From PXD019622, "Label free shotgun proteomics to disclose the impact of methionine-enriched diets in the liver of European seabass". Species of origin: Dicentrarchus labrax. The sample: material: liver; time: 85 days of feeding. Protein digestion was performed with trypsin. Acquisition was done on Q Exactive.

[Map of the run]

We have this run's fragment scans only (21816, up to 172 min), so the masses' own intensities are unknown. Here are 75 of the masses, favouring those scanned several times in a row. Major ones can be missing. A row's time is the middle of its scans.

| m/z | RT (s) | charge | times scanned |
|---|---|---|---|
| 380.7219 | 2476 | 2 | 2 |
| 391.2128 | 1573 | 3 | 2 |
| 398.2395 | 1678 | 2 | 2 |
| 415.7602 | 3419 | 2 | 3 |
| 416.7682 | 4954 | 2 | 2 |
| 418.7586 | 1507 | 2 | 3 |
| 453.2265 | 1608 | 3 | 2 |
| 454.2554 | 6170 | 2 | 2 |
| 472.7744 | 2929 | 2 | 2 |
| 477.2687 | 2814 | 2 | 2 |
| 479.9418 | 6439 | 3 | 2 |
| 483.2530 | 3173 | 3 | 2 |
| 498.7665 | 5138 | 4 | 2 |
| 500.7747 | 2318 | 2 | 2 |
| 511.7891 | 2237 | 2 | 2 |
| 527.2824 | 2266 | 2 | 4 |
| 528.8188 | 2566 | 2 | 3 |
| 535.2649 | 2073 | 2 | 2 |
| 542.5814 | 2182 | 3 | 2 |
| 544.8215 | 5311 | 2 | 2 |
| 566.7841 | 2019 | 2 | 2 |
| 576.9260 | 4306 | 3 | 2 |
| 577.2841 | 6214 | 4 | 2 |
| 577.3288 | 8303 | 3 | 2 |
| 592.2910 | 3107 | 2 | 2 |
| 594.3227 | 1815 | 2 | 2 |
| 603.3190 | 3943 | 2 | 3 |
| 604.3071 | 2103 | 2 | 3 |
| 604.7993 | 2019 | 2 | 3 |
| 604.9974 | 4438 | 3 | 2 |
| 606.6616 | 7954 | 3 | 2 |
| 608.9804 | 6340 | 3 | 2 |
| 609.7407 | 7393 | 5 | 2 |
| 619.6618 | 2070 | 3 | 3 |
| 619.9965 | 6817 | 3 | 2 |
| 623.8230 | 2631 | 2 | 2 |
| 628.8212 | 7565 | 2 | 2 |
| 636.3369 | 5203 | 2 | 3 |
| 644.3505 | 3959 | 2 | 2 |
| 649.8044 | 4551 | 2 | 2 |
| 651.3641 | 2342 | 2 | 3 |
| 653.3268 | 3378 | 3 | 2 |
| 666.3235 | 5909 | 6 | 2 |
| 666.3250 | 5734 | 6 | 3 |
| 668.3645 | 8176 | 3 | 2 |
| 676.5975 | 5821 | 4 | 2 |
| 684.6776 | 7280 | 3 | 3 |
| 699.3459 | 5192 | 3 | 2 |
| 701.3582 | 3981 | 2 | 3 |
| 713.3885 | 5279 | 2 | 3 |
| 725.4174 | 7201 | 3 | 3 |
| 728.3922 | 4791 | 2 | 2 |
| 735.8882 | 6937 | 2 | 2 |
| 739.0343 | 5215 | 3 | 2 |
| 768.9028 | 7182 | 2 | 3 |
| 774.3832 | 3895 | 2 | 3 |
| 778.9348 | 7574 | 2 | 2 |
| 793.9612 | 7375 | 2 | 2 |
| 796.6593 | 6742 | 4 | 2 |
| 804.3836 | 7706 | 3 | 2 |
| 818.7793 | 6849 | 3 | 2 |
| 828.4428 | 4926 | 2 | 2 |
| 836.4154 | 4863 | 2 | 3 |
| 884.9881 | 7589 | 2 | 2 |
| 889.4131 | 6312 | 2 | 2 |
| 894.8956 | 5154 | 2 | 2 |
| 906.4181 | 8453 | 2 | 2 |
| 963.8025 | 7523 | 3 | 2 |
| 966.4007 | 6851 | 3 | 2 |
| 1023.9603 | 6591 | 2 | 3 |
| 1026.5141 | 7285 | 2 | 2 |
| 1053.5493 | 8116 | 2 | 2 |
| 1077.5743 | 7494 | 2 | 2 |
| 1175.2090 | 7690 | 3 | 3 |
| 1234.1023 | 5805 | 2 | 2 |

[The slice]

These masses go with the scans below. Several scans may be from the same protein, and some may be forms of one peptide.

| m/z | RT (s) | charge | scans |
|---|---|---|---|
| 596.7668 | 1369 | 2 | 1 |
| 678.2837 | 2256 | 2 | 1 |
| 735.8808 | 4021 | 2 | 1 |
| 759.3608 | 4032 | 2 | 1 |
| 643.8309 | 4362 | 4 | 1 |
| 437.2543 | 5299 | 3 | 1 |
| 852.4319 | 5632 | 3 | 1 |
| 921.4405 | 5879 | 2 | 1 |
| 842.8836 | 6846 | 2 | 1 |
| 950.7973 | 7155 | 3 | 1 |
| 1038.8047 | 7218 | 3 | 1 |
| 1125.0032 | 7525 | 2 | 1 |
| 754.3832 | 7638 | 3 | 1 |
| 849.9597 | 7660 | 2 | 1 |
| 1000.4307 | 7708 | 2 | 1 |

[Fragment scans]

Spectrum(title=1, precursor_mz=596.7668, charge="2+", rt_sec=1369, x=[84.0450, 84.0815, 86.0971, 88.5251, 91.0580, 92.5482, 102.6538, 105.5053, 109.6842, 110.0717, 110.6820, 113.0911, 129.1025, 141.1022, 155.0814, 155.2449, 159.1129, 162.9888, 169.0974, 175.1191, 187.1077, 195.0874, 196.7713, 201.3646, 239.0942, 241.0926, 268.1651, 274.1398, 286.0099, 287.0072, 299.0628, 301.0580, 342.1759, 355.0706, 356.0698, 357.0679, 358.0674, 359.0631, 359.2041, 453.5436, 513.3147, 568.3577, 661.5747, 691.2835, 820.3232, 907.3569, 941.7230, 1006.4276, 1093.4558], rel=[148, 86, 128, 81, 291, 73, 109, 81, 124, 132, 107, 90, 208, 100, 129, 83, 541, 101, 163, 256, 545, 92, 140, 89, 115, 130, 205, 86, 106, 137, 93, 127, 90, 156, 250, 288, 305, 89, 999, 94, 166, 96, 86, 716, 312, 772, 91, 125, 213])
Fragment annotation: y1 at 175.1191, y3 at 359.2041, y6 at 691.2835, y7 at 820.3232, y8 at 907.3569, y9 at 1006.4276, y10 at 1093.4558, b2 at 187.1077, y3-NH3 at 342.1759, b2-H2O at 169.0974, b3-H2O at 268.1651, a2 at 159.1129, int SVS at 274.1398, E-H2O immonium at 84.0450
Putative peptide: VSVSEGC(+57.02)DPSR (high)
Protein: Filamin B (flnbl, A0A8C4ELE5)

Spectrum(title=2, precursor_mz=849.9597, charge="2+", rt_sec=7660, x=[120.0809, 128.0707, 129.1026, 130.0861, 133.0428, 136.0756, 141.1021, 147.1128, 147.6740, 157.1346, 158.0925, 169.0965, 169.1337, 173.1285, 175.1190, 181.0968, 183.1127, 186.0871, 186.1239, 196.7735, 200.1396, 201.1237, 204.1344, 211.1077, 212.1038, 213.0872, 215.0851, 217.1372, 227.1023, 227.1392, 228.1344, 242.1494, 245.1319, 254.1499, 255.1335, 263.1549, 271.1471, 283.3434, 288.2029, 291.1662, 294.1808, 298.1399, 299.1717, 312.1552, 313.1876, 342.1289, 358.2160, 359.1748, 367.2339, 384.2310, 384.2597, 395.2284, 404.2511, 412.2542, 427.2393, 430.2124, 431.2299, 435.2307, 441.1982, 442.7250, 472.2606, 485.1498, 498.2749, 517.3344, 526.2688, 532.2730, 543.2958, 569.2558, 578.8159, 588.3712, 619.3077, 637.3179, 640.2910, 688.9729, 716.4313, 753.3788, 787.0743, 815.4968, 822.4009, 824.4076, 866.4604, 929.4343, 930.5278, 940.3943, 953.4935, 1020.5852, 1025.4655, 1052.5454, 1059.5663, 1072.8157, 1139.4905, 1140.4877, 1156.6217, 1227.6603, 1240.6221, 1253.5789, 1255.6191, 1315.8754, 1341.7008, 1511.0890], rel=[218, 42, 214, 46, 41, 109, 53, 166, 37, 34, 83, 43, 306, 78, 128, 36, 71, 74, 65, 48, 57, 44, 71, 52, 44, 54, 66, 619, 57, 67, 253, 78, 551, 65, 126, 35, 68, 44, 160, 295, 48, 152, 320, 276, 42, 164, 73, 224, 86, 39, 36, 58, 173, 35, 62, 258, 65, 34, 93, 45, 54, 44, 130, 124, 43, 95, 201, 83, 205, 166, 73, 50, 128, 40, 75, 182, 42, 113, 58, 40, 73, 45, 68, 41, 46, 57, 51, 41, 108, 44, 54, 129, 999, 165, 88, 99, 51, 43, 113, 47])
Fragment annotation: y1 at 147.1128, y2 at 204.1344, y3 at 291.1662, y4 at 404.2511, y5 at 517.3344, y6 at 588.3712, y7 at 716.4313, y8 at 815.4968, y9 at 930.5278, y10 at 1059.5663, y11 at 1156.6217, y11²⁺ at 578.8159, y12 at 1227.6603, y13 at 1341.7008, b2 at 245.1319, b3 at 358.2160, b4 at 472.2606, b5 at 543.2958, y1-H2O at 129.1026, y1-NH3 at 130.0861, y2-H2O at 186.1239, b5-NH3 at 526.2688, a2 at 217.1372, int APE at 298.1399, int LNA at 299.1717, int QAL at 313.1876, int PED at 342.1289, int MLN at 359.1748, int VQAL at 412.2542, int MLNA at 430.2124, int PEDV at 441.1982, int PEDVQ at 569.2558, int PEDVQA at 640.2910
Putative peptide: IMLNAPEDVQALISGK (high)
Protein: PCI domain-containing protein (LOC127355769, A0A8P4K7M0)

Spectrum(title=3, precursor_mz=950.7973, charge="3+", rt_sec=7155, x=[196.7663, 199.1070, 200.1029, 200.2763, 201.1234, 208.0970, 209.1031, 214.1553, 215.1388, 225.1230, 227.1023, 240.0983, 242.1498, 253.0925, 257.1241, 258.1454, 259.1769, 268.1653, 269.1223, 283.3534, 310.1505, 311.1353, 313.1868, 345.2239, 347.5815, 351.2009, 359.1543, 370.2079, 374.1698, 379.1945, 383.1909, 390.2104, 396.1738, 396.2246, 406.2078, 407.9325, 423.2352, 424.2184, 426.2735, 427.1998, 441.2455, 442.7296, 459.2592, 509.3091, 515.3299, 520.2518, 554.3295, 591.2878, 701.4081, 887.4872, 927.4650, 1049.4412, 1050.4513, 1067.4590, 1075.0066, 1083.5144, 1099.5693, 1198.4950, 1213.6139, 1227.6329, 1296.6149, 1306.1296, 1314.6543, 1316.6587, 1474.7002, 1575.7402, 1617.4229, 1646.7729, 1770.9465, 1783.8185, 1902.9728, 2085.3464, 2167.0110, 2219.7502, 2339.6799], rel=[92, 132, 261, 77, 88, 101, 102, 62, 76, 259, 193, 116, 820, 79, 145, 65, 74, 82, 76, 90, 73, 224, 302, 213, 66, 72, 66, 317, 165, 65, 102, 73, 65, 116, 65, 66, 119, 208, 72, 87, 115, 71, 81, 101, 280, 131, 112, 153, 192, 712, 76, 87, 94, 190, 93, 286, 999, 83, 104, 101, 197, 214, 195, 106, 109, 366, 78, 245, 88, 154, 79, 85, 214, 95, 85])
Fragment annotation: y3 at 345.2239, y5 at 515.3299, y6 at 701.4081, y7 at 887.4872, y9 at 1099.5693, y10 at 1227.6329, y11 at 1314.6543, y12 at 1474.7002, y13 at 1575.7402, y14 at 1646.7729, y15 at 1783.8185, y19²⁺ at 1083.5144, b2 at 242.1498, b3 at 370.2079, b4 at 441.2455, b5 at 554.3295, y19-NH3²⁺ at 1075.0066, y23-NH3²⁺ at 1296.6149, b2-NH3 at 225.1230, b4-H2O at 423.2352, b4-NH3 at 424.2184, a2 at 214.1553, int QA at 200.1029, int HA at 209.1031, int DH at 253.0925, int QQ at 257.1241, int PVA at 268.1653, int HAT at 310.1505, int QAL at 313.1868, int PVAD at 383.1909, int PVADH at 520.2518, int PVADHA at 591.2878
Putative peptide: LQQALMPVADHATC(+57.02)SQPDWWGIAVR (high)
Protein: Elastase 3 like (ela3l, A0A8C4ECL2)

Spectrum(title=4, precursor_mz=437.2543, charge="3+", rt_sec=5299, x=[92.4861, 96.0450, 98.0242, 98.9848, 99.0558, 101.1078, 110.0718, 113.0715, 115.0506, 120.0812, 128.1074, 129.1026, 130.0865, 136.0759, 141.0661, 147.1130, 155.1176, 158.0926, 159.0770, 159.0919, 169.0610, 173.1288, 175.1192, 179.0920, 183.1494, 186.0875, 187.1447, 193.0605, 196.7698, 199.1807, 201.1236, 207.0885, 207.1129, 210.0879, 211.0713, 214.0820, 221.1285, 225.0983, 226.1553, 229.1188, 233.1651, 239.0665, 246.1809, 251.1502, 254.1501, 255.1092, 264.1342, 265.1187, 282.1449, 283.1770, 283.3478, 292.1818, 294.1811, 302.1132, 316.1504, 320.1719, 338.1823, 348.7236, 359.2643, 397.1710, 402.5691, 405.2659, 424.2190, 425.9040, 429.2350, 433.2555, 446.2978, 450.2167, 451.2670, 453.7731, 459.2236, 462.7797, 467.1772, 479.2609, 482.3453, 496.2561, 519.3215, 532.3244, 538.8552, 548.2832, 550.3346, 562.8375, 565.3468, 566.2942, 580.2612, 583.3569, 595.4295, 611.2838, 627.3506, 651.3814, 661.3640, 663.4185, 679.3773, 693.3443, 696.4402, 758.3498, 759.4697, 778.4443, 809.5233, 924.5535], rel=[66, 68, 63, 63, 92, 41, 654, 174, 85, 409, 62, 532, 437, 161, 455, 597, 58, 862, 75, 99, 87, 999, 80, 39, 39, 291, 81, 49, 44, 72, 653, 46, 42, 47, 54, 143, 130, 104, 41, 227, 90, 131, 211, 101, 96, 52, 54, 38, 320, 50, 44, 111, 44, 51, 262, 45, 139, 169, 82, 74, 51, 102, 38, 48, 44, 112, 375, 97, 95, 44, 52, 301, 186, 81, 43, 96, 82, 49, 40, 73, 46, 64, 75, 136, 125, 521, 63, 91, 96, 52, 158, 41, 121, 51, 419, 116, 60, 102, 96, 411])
Fragment annotation: y1 at 147.1130, y2 at 246.1809, y3 at 359.2643, y4 at 446.2978, y5 at 583.3569, y5²⁺ at 292.1818, y6 at 696.4402, y6²⁺ at 348.7236, y7 at 809.5233, y7²⁺ at 405.2659, y8 at 924.5535, y8²⁺ at 462.7797, y9²⁺ at 519.3215, y10²⁺ at 562.8375, b2 at 186.0875, y1-H2O at 129.1026, y1-NH3 at 130.0865, y5-H2O at 565.3468, y5-H2O²⁺ at 283.1770, y8-H2O²⁺ at 453.7731, b2-NH3 at 169.0610, b3-H2O at 255.1092, b8-NH3²⁺ at 424.2190, a2 at 158.0926, int SID at 316.1504, int LHS-H2O at 320.1719, int LHS at 338.1823, int SIDI at 429.2350, int ILHS at 451.2670, int DILH at 479.2609, K immonium at 101.1078, H immonium at 110.0718
Putative peptide: NASIDILHSIVK (high)
Protein: PCI domain-containing protein (LOC127355769, A0A8P4K7M0)

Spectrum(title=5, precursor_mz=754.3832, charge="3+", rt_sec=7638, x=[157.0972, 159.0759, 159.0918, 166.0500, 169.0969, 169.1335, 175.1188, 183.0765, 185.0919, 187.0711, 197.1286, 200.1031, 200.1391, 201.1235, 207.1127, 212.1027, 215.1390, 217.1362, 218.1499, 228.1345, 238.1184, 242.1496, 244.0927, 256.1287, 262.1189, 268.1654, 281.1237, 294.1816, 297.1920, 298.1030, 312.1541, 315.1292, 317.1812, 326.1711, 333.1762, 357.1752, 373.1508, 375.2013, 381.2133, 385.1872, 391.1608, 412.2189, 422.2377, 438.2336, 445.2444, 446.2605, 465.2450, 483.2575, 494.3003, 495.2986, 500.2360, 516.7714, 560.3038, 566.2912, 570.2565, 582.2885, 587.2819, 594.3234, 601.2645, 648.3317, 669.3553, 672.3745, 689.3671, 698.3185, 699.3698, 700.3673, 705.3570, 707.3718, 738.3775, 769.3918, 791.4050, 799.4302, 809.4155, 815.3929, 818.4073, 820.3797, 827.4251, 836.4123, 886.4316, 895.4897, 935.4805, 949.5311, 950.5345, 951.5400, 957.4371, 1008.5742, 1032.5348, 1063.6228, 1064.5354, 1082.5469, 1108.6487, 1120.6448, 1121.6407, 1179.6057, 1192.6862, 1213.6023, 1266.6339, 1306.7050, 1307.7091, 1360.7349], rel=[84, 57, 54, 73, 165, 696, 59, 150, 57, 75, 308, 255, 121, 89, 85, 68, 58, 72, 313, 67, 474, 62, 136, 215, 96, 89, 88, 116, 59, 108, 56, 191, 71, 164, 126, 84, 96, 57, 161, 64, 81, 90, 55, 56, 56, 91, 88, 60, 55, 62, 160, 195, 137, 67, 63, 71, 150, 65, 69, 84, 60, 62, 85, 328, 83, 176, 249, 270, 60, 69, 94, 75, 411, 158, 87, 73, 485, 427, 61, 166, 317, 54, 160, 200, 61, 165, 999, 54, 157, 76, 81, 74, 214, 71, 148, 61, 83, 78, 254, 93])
Fragment annotation: y2 at 218.1499, y3 at 333.1762, y4 at 446.2605, y5 at 560.3038, y6 at 707.3718, y7 at 836.4123, y8 at 935.4805, y9 at 1032.5348, y9²⁺ at 516.7714, y10 at 1179.6057, y11 at 1266.6339, b2 at 159.0759, b6 at 483.2575, b10 at 827.4251, b13 at 1082.5469, y2-H2O at 200.1391, y2-NH3 at 201.1235, y6-H2O at 689.3671, y7-H2O at 818.4073, b6-H2O at 465.2450, b7-H2O at 566.2912, b10-H2O at 809.4155, b13-H2O at 1064.5354, a10 at 799.4302, int GPG at 212.1027, int PAS-H2O at 238.1184, int PAS at 256.1287, int PGL at 268.1654, int PVE at 326.1711, int EFN-H2O at 373.1508, int FNI at 375.2013, int EFN at 391.1608, int PVEFN at 587.2819, int PVEFNI at 700.3673
Putative peptide: ASGPGLTSGVPASFPVEFNIDAK (high)
Protein: Filamin B (flnbl, A0A8C4ELE5)
Likely also present: AQDAGLLQDVISFK (2+), giving b2 at 200.1031, y2 at 294.1816, b3 at 315.1292, y3 at 381.2133, y4 at 494.3003, b7 at 669.3553, y8 at 949.5311

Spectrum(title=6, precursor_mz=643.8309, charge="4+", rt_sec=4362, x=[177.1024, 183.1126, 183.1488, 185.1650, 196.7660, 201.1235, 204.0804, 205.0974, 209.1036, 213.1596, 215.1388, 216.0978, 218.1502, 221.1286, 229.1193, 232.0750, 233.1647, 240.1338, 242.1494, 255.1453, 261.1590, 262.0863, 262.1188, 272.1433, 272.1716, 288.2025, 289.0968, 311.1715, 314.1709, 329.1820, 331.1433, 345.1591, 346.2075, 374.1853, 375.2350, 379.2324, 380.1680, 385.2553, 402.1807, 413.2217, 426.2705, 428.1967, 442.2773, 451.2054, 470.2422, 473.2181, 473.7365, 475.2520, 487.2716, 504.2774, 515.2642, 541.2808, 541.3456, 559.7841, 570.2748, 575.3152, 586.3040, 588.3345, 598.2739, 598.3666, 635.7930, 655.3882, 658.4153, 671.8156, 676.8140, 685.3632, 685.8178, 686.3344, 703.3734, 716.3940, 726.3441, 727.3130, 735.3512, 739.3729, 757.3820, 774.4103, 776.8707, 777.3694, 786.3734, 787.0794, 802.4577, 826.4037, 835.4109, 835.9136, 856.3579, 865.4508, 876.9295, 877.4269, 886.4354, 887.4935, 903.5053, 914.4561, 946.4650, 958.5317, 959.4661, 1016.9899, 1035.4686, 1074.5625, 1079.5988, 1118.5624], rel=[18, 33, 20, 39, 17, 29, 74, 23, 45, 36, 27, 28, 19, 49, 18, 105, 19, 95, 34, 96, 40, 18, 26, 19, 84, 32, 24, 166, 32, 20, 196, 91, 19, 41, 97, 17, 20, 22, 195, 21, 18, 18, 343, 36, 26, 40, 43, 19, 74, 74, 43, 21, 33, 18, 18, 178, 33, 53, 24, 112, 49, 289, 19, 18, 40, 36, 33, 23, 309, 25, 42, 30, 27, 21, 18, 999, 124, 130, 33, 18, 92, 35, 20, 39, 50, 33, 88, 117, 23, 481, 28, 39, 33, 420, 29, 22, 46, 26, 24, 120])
Fragment annotation: y2 at 272.1716, y3 at 385.2553, y4 at 442.2773, y5 at 541.3456, y6 at 598.3666, y7 at 655.3882, y8 at 802.4577, y9 at 903.5053, b2 at 262.0863, b9 at 1035.4686, b12²⁺ at 685.8178, b13²⁺ at 735.3512, b15²⁺ at 835.4109, b17²⁺ at 959.4661, y2-NH3 at 255.1453, b5-NH3²⁺ at 331.1433, b12-H2O²⁺ at 676.8140, b13-H2O²⁺ at 726.3441, b14-H2O²⁺ at 776.8707, b14-NH3²⁺ at 777.3694, b15-H2O²⁺ at 826.4037, b16-H2O²⁺ at 876.9295, b16-NH3²⁺ at 877.4269, int FGG at 262.1188, b15²⁺+i at 835.9136
Putative peptide: C(+57.02)TYRPTQAGPHTVTVTFGGVGIPR (high)
Protein: Filamin B (flnbl, A0A8C4ELE5)

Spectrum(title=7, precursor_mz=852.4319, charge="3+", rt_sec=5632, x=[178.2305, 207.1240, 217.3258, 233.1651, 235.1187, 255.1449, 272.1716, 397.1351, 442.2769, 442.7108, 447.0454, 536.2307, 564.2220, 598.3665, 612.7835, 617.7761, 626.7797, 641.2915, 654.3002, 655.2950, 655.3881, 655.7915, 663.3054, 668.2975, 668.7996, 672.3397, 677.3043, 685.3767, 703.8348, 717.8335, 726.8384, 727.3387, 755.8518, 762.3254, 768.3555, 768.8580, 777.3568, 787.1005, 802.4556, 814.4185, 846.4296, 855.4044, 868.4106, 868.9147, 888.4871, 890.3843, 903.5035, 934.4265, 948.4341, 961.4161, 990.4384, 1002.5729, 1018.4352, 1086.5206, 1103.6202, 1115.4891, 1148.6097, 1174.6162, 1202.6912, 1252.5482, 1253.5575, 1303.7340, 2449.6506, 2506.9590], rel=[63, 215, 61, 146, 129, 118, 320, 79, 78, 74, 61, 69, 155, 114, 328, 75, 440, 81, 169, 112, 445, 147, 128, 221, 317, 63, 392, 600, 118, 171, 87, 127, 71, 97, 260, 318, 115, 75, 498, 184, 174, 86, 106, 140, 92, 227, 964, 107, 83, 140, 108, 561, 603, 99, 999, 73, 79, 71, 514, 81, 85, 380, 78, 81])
Against scan 6, this peptide measures about 17.02 Da lighter. The peaks in common include that scan's y2, y4, y6, y7, y8 and y9. Shifted by that mass, divided by the ion's charge: that scan's b9 to 1018.4352, b12²⁺ to 677.3043, b13²⁺ to 726.8384.
Fragment annotation: y2 at 272.1716, y4 at 442.2769, y6 at 598.3665, y7 at 655.3881, y8 at 802.4556, y9 at 903.5035, y10 at 1002.5729, y11 at 1103.6202, y12 at 1202.6912, y13 at 1303.7340, b4 at 564.2220, b6 at 762.3254, b7 at 890.3843, b8 at 961.4161, b9 at 1018.4352, b10 at 1115.4891, b11 at 1252.5482, b11²⁺ at 626.7797, b12²⁺ at 677.3043, b13²⁺ at 726.8384, b14²⁺ at 777.3568, y2-NH3 at 255.1449, y18-H2O²⁺ at 888.4871, b11-H2O²⁺ at 617.7761, b12-H2O²⁺ at 668.2975, b13-H2O²⁺ at 717.8335, b14-H2O²⁺ at 768.3555, b16-H2O²⁺ at 868.4106, b16-NH3²⁺ at 868.9147, a4 at 536.2307, precursor-H2O³⁺ at 846.4296, int PH-CO at 207.1240, int PH at 235.1187, b12-H2O²⁺+i at 668.7996, b13²⁺+i at 727.3387, b14-H2O²⁺+i at 768.8580, b11+i at 1253.5575
Putative peptide: C(+39.99)TYRPTQAGPHTVTVTFGGVGIPR (medium)
Protein: Filamin B (flnbl, A0A8C4ELE5), if the peptide is right

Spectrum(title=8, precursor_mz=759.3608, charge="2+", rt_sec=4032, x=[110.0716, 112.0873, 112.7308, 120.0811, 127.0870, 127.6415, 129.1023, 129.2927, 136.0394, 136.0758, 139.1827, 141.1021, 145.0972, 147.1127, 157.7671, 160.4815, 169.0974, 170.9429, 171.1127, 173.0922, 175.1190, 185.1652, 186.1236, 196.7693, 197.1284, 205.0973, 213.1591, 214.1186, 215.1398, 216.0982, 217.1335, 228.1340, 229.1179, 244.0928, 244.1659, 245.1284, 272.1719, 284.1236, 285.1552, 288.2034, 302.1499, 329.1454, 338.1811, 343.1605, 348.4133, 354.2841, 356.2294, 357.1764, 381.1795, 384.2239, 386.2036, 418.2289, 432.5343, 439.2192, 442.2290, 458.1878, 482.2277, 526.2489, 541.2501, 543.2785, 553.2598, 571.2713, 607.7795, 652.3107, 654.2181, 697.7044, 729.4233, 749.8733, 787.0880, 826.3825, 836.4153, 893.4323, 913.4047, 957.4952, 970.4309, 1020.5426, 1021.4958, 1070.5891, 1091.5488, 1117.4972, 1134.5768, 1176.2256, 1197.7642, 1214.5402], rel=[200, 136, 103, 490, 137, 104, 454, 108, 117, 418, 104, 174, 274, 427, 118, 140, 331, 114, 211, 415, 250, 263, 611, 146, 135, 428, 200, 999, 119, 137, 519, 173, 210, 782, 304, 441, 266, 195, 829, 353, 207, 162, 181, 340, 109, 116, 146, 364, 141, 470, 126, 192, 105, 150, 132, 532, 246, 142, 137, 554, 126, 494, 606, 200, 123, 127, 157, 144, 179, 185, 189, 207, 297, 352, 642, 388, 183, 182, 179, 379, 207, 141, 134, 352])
Fragment annotation: y1 at 147.1127, y6 at 652.3107, y8 at 826.3825, y9 at 913.4047, y10 at 970.4309, y11 at 1117.4972, y12 at 1214.5402, y12²⁺ at 607.7795, b2 at 205.0973, y1-H2O at 129.1023, y4-H2O at 418.2289, F immonium at 120.0811
Putative peptide: FGVPFGSSSSETTSK (high)
Protein: Nuclear pore complex protein Nup153 (A0A8C4HL26)

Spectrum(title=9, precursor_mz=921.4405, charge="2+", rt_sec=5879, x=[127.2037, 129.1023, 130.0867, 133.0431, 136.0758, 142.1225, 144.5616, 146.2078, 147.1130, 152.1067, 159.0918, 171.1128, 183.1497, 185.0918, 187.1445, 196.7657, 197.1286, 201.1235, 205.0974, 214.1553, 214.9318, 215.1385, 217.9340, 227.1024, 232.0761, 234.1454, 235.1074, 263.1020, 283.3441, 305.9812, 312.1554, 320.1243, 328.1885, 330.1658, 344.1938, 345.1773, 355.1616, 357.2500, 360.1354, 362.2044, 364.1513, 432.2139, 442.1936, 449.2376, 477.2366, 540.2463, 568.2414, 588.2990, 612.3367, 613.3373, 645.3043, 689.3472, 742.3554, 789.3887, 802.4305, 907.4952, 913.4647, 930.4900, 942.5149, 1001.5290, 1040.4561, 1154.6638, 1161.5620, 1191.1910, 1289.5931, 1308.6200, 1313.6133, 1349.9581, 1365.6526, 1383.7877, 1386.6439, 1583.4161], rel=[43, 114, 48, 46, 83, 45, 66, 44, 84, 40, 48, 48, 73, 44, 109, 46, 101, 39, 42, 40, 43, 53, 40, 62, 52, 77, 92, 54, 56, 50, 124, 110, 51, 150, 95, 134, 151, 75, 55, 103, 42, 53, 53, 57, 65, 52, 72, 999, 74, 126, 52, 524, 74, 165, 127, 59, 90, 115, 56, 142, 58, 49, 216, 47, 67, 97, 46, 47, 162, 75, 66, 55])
Fragment annotation: y1 at 147.1130, y2 at 234.1454, y3 at 362.2044, y5 at 588.2990, y6 at 689.3472, y7 at 802.4305, y8 at 930.4900, y9 at 1001.5290, y10 at 1161.5620, y11 at 1308.6200, y12 at 1365.6526, b2 at 215.1385, b3 at 330.1658, b4 at 477.2366, b9 at 1040.4561, y1-H2O at 129.1023, y1-NH3 at 130.0867, y3-H2O at 344.1938, y3-NH3 at 345.1773, y8-NH3 at 913.4647, b2-H2O at 197.1286, b3-H2O at 312.1554, a2 at 187.1445, a4 at 449.2376, int FG at 205.0974, int PE at 227.1024, int C(+57.02)A at 232.0761, int DF-CO at 235.1074, int DF at 263.1020, int DFG at 320.1243, int PEQ at 355.1616, int C(+57.02)AQ at 360.1354, int TDF at 364.1513, int PEQS at 442.1936, C(cam) immonium at 133.0431
Putative peptide: LTDFGFC(+57.02)AQITPEQSK (high)
Protein: non-specific serine/threonine protein kinase (pak2b, A0A8C4E3N3)

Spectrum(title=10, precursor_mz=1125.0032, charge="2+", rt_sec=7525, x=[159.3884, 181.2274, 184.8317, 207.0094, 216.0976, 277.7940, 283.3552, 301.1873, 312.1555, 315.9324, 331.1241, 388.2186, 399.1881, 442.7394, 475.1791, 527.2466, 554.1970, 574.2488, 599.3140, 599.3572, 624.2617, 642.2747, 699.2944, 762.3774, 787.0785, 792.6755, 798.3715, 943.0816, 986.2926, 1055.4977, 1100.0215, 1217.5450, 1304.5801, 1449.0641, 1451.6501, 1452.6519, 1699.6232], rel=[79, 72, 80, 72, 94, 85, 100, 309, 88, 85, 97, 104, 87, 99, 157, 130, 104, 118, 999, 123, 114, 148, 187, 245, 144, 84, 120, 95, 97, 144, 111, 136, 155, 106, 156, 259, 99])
Fragment annotation: y3 at 301.1873, y4 at 388.2186, y6 at 599.3140, y7 at 762.3774, y10 at 1217.5450, y11 at 1304.5801, y12 at 1451.6501, b3 at 312.1555, b4 at 399.1881, b5 at 527.2466, b6 at 642.2747, b7 at 699.2944, b6-H2O at 624.2617, int SQ at 216.0976, int SQD at 331.1241, y12+i at 1452.6519
Putative peptide: (-17.03)-QISSQDGVFSYEYYPNSPGK (high)
Protein: Filamin B (flnbl, A0A8C4ELE5)

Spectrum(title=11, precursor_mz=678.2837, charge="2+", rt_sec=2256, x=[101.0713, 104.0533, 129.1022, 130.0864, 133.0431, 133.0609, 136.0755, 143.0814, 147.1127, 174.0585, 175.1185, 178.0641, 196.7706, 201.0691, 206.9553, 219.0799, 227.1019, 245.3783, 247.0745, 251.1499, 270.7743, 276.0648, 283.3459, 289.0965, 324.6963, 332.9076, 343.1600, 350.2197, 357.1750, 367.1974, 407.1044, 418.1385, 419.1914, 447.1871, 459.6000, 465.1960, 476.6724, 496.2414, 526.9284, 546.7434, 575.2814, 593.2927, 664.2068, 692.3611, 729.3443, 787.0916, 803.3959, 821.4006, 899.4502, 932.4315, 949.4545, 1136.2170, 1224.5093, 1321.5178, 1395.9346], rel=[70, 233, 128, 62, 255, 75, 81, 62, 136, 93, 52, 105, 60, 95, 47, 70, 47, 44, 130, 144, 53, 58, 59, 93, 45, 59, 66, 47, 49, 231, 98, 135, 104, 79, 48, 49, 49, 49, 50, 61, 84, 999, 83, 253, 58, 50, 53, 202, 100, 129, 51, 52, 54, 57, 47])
Fragment annotation: y1 at 147.1127, y3 at 367.1974, y4 at 496.2414, y5 at 593.2927, y6 at 692.3611, y7 at 821.4006, y8 at 949.4545, y10 at 1224.5093, b2 at 247.0745, b3 at 407.1044, b5 at 664.2068, y1-H2O at 129.1022, y1-NH3 at 130.0864, y5-H2O at 575.2814, y7-H2O at 803.3959, y8-NH3 at 932.4315, a2 at 219.0799, int PE at 227.1019, int DC(+57.02) at 276.0648, int C(+57.02)Q at 289.0965, int QEV at 357.1750, int C(+57.02)QE at 418.1385, int PEGY at 447.1871, Q immonium at 101.0713, M immonium at 104.0533, C(cam) immonium at 133.0431, Y immonium at 136.0755
Putative peptide: MDC(+57.02)QEVPEGYK (high)
Protein: Filamin B (flnbl, A0A8C4ELE5)

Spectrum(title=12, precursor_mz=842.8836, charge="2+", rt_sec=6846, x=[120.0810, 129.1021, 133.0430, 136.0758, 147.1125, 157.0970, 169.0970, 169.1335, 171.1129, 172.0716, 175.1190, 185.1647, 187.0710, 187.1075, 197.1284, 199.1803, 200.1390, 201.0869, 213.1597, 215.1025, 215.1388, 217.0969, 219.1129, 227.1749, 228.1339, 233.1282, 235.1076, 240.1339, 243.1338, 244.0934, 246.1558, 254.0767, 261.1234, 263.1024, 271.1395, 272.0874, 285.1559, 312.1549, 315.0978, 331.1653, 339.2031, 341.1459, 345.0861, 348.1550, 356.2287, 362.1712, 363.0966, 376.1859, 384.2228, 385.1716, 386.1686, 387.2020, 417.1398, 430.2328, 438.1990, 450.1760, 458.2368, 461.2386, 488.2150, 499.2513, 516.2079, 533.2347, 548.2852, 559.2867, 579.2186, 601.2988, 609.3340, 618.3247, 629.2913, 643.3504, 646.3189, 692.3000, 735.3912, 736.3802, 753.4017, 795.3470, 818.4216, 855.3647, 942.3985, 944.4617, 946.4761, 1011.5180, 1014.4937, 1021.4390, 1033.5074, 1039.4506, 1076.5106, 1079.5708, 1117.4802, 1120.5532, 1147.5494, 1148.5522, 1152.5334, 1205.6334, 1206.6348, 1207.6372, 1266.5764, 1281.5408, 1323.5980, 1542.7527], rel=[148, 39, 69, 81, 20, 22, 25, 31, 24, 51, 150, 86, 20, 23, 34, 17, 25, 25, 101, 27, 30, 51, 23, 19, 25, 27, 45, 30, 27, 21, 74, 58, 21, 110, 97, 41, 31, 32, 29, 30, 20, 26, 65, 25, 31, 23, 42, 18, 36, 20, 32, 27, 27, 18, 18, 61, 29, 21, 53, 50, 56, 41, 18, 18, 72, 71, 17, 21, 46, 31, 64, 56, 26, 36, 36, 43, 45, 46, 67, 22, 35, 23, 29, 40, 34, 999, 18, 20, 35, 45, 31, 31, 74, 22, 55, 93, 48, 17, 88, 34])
Fragment annotation: -
Putative peptide: unidentified

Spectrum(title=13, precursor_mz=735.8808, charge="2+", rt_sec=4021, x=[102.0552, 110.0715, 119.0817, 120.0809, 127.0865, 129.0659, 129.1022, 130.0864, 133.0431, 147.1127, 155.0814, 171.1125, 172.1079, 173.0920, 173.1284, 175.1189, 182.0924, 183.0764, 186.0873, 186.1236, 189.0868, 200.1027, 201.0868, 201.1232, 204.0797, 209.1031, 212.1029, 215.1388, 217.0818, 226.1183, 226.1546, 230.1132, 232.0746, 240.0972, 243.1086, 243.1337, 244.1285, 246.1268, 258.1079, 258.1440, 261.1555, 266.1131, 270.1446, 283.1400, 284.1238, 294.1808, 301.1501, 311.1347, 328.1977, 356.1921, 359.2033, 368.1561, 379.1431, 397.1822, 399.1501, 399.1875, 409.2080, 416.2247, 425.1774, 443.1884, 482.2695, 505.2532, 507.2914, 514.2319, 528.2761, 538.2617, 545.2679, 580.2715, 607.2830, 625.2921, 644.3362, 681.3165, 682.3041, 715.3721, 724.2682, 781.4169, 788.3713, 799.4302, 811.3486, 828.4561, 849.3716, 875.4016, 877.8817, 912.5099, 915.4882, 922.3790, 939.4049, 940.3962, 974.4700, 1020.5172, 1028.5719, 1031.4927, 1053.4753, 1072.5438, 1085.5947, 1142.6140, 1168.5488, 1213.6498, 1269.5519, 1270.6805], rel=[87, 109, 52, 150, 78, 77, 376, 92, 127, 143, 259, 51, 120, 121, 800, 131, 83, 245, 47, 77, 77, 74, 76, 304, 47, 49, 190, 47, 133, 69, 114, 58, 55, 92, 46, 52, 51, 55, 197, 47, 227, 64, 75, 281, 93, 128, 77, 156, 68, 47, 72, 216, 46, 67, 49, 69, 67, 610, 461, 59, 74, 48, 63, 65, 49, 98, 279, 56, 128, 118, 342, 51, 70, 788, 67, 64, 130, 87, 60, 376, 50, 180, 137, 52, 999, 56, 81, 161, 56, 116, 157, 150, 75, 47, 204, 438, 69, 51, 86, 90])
Fragment annotation: y1 at 175.1189, y3 at 359.2033, y4 at 416.2247, y5 at 545.2679, y6 at 644.3362, y7 at 715.3721, y8 at 828.4561, y9 at 915.4882, y10 at 1028.5719, y11 at 1085.5947, y12 at 1142.6140, y13 at 1213.6498, y14 at 1270.6805, b2 at 201.0868, b3 at 258.1079, b6 at 443.1884, b2-H2O at 183.0764, b3-H2O at 240.0972, b4-H2O at 311.1347, b5-H2O at 368.1561, b6-H2O at 425.1774, b7-H2O at 538.2617, b8-H2O at 625.2921, a1 at 102.0552, a2 at 173.0920, a3 at 230.1132, int GP-CO at 127.0865, int AG at 129.0659, int GP at 155.0814, int GL at 171.1125, int LS-CO at 173.1284, int GAG at 186.0873, int AGA at 200.1027, int LS at 201.1232, int GAGG at 243.1086, int GLS at 258.1440, int EGP-H2O at 266.1131, int EGP at 284.1238
Putative peptide: EAGAGGLSIAVEGPSR (high)
Protein: Filamin B (flnbl, A0A8C4ELE5)
Likely also present: TSGKPVAASLC(+57.02)IGPEGDMHGVSPGEC(+57.02)AVR (4+), giving b2 at 189.0868, y4 at 505.2532, y7 at 788.3713, b9 at 799.4302, y8 at 875.4016, b10 at 912.5099, y9 at 974.4700, y10 at 1031.4927, b11 at 1072.5438, y11 at 1168.5488

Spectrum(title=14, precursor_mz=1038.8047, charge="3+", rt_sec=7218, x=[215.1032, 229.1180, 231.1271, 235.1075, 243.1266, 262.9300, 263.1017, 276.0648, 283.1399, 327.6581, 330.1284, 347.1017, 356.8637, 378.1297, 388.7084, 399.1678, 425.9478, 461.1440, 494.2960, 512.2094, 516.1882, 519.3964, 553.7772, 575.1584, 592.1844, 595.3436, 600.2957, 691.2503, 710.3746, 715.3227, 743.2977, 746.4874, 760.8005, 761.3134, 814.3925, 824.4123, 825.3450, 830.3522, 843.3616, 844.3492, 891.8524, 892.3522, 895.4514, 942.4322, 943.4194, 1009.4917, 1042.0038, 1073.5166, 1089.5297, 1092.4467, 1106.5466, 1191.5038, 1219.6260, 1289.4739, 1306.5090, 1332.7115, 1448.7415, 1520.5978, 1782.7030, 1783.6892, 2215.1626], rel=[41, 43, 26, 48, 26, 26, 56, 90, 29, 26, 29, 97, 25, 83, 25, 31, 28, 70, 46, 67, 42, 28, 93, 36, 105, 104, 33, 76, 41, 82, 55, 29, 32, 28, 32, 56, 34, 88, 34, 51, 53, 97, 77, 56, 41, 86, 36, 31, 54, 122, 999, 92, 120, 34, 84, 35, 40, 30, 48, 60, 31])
Fragment annotation: y4 at 494.2960, y5 at 595.3436, y6 at 710.3746, y7 at 824.4123, y8 at 895.4514, y9 at 1009.4917, y10 at 1106.5466, y10²⁺ at 553.7772, y11 at 1219.6260, y12 at 1332.7115, b2 at 276.0648, b3 at 347.1017, b4 at 461.1440, b5 at 592.1844, b6 at 691.2503, b12 at 1306.5090, b14 at 1520.5978, b14²⁺ at 760.8005, b16 at 1782.7030, b16²⁺ at 891.8524, y10-NH3 at 1089.5297, b5-NH3 at 575.1584, b12-NH3 at 1289.4739, int DV at 215.1032, int DI at 229.1180, int DF-CO at 235.1075, int DF at 263.1017, int PNA at 283.1399, int DVD at 330.1284, int DFD at 378.1297, int PNAND at 512.2094, b16²⁺+i at 892.3522
Putative peptide: C(+57.02)DANMVGDKEADVDFDIIPNANDTFTVK (high)
Protein: Filamin B (flnbl, A0A8C4ELE5)

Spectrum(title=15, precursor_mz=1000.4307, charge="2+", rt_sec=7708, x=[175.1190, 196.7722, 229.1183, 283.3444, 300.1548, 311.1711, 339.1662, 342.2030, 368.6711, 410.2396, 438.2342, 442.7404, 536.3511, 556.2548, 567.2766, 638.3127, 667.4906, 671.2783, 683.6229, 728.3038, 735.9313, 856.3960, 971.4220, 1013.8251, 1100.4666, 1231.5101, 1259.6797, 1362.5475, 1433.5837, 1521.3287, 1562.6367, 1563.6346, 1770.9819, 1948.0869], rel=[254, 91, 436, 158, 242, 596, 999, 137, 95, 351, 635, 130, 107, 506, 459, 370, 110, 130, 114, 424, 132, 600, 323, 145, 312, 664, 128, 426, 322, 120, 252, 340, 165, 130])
Fragment annotation: y1 at 175.1190, y4 at 556.2548, y5 at 671.2783, y6 at 728.3038, y7 at 856.3960, y8 at 971.4220, y9 at 1100.4666, y10 at 1231.5101, y11 at 1362.5475, y12 at 1433.5837, y13 at 1562.6367, b3 at 339.1662, b4 at 438.2342, b5 at 567.2766, b6 at 638.3127, a3 at 311.1711, a4 at 410.2396, int VE at 229.1183, int VEA at 300.1548, int IVE at 342.2030, y13+i at 1563.6346
Putative peptide: (-17.03)-QNIVEAMMEDKGDSMYR (high)
Protein: Filamin B (flnbl, A0A8C4ELE5)

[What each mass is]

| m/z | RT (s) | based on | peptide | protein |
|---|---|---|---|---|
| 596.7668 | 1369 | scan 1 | VSVSEGC(+57.02)DPSR | flnbl |
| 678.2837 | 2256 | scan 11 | MDC(+57.02)QEVPEGYK | flnbl |
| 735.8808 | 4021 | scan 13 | EAGAGGLSIAVEGPSR | flnbl |
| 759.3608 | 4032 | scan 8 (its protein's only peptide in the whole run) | FGVPFGSSSSETTSK | Nuclear pore complex protein Nup153 (A0A8C4HL26) (rests on one peptide) |
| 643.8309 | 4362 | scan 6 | C(+57.02)TYRPTQAGPHTVTVTFGGVGIPR | flnbl |
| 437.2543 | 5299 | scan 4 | NASIDILHSIVK | PCI domain-containing protein (A0A8P4K7M0) |
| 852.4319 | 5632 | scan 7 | C(+39.99)TYRPTQAGPHTVTVTFGGVGIPR (uncertain) | flnbl, if the peptide is right |
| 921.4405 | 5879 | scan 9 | LTDFGFC(+57.02)AQITPEQSK | pak2b |
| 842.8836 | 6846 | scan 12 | no label | - |
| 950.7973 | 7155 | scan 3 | LQQALMPVADHATC(+57.02)SQPDWWGIAVR | ela3l |
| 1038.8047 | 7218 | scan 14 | C(+57.02)DANMVGDKEADVDFDIIPNANDTFTVK | flnbl |
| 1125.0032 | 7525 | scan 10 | (-17.03)-QISSQDGVFSYEYYPNSPGK | flnbl |
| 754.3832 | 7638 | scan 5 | ASGPGLTSGVPASFPVEFNIDAK | flnbl |
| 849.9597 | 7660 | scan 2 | IMLNAPEDVQALISGK | PCI domain-containing protein (A0A8P4K7M0) |
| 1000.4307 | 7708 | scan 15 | (-17.03)-QNIVEAMMEDKGDSMYR | flnbl |

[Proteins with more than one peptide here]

- Scans 1, 5, 6, 10, 11, 13, 14 and 15: 8 peptides of Filamin B (flnbl, A0A8C4ELE5). These scans cover residues 398-438, 502-521, 782-809, 1327-1337, 1529-1551, 2231-2246 and 2440-2450 of its 2615 residues. Scan 7 may belong here too.
- Scans 2 and 4: 2 peptides of PCI domain-containing protein (LOC127355769, A0A8P4K7M0). These scans cover residues 21-32 and 259-274 of its 422 residues.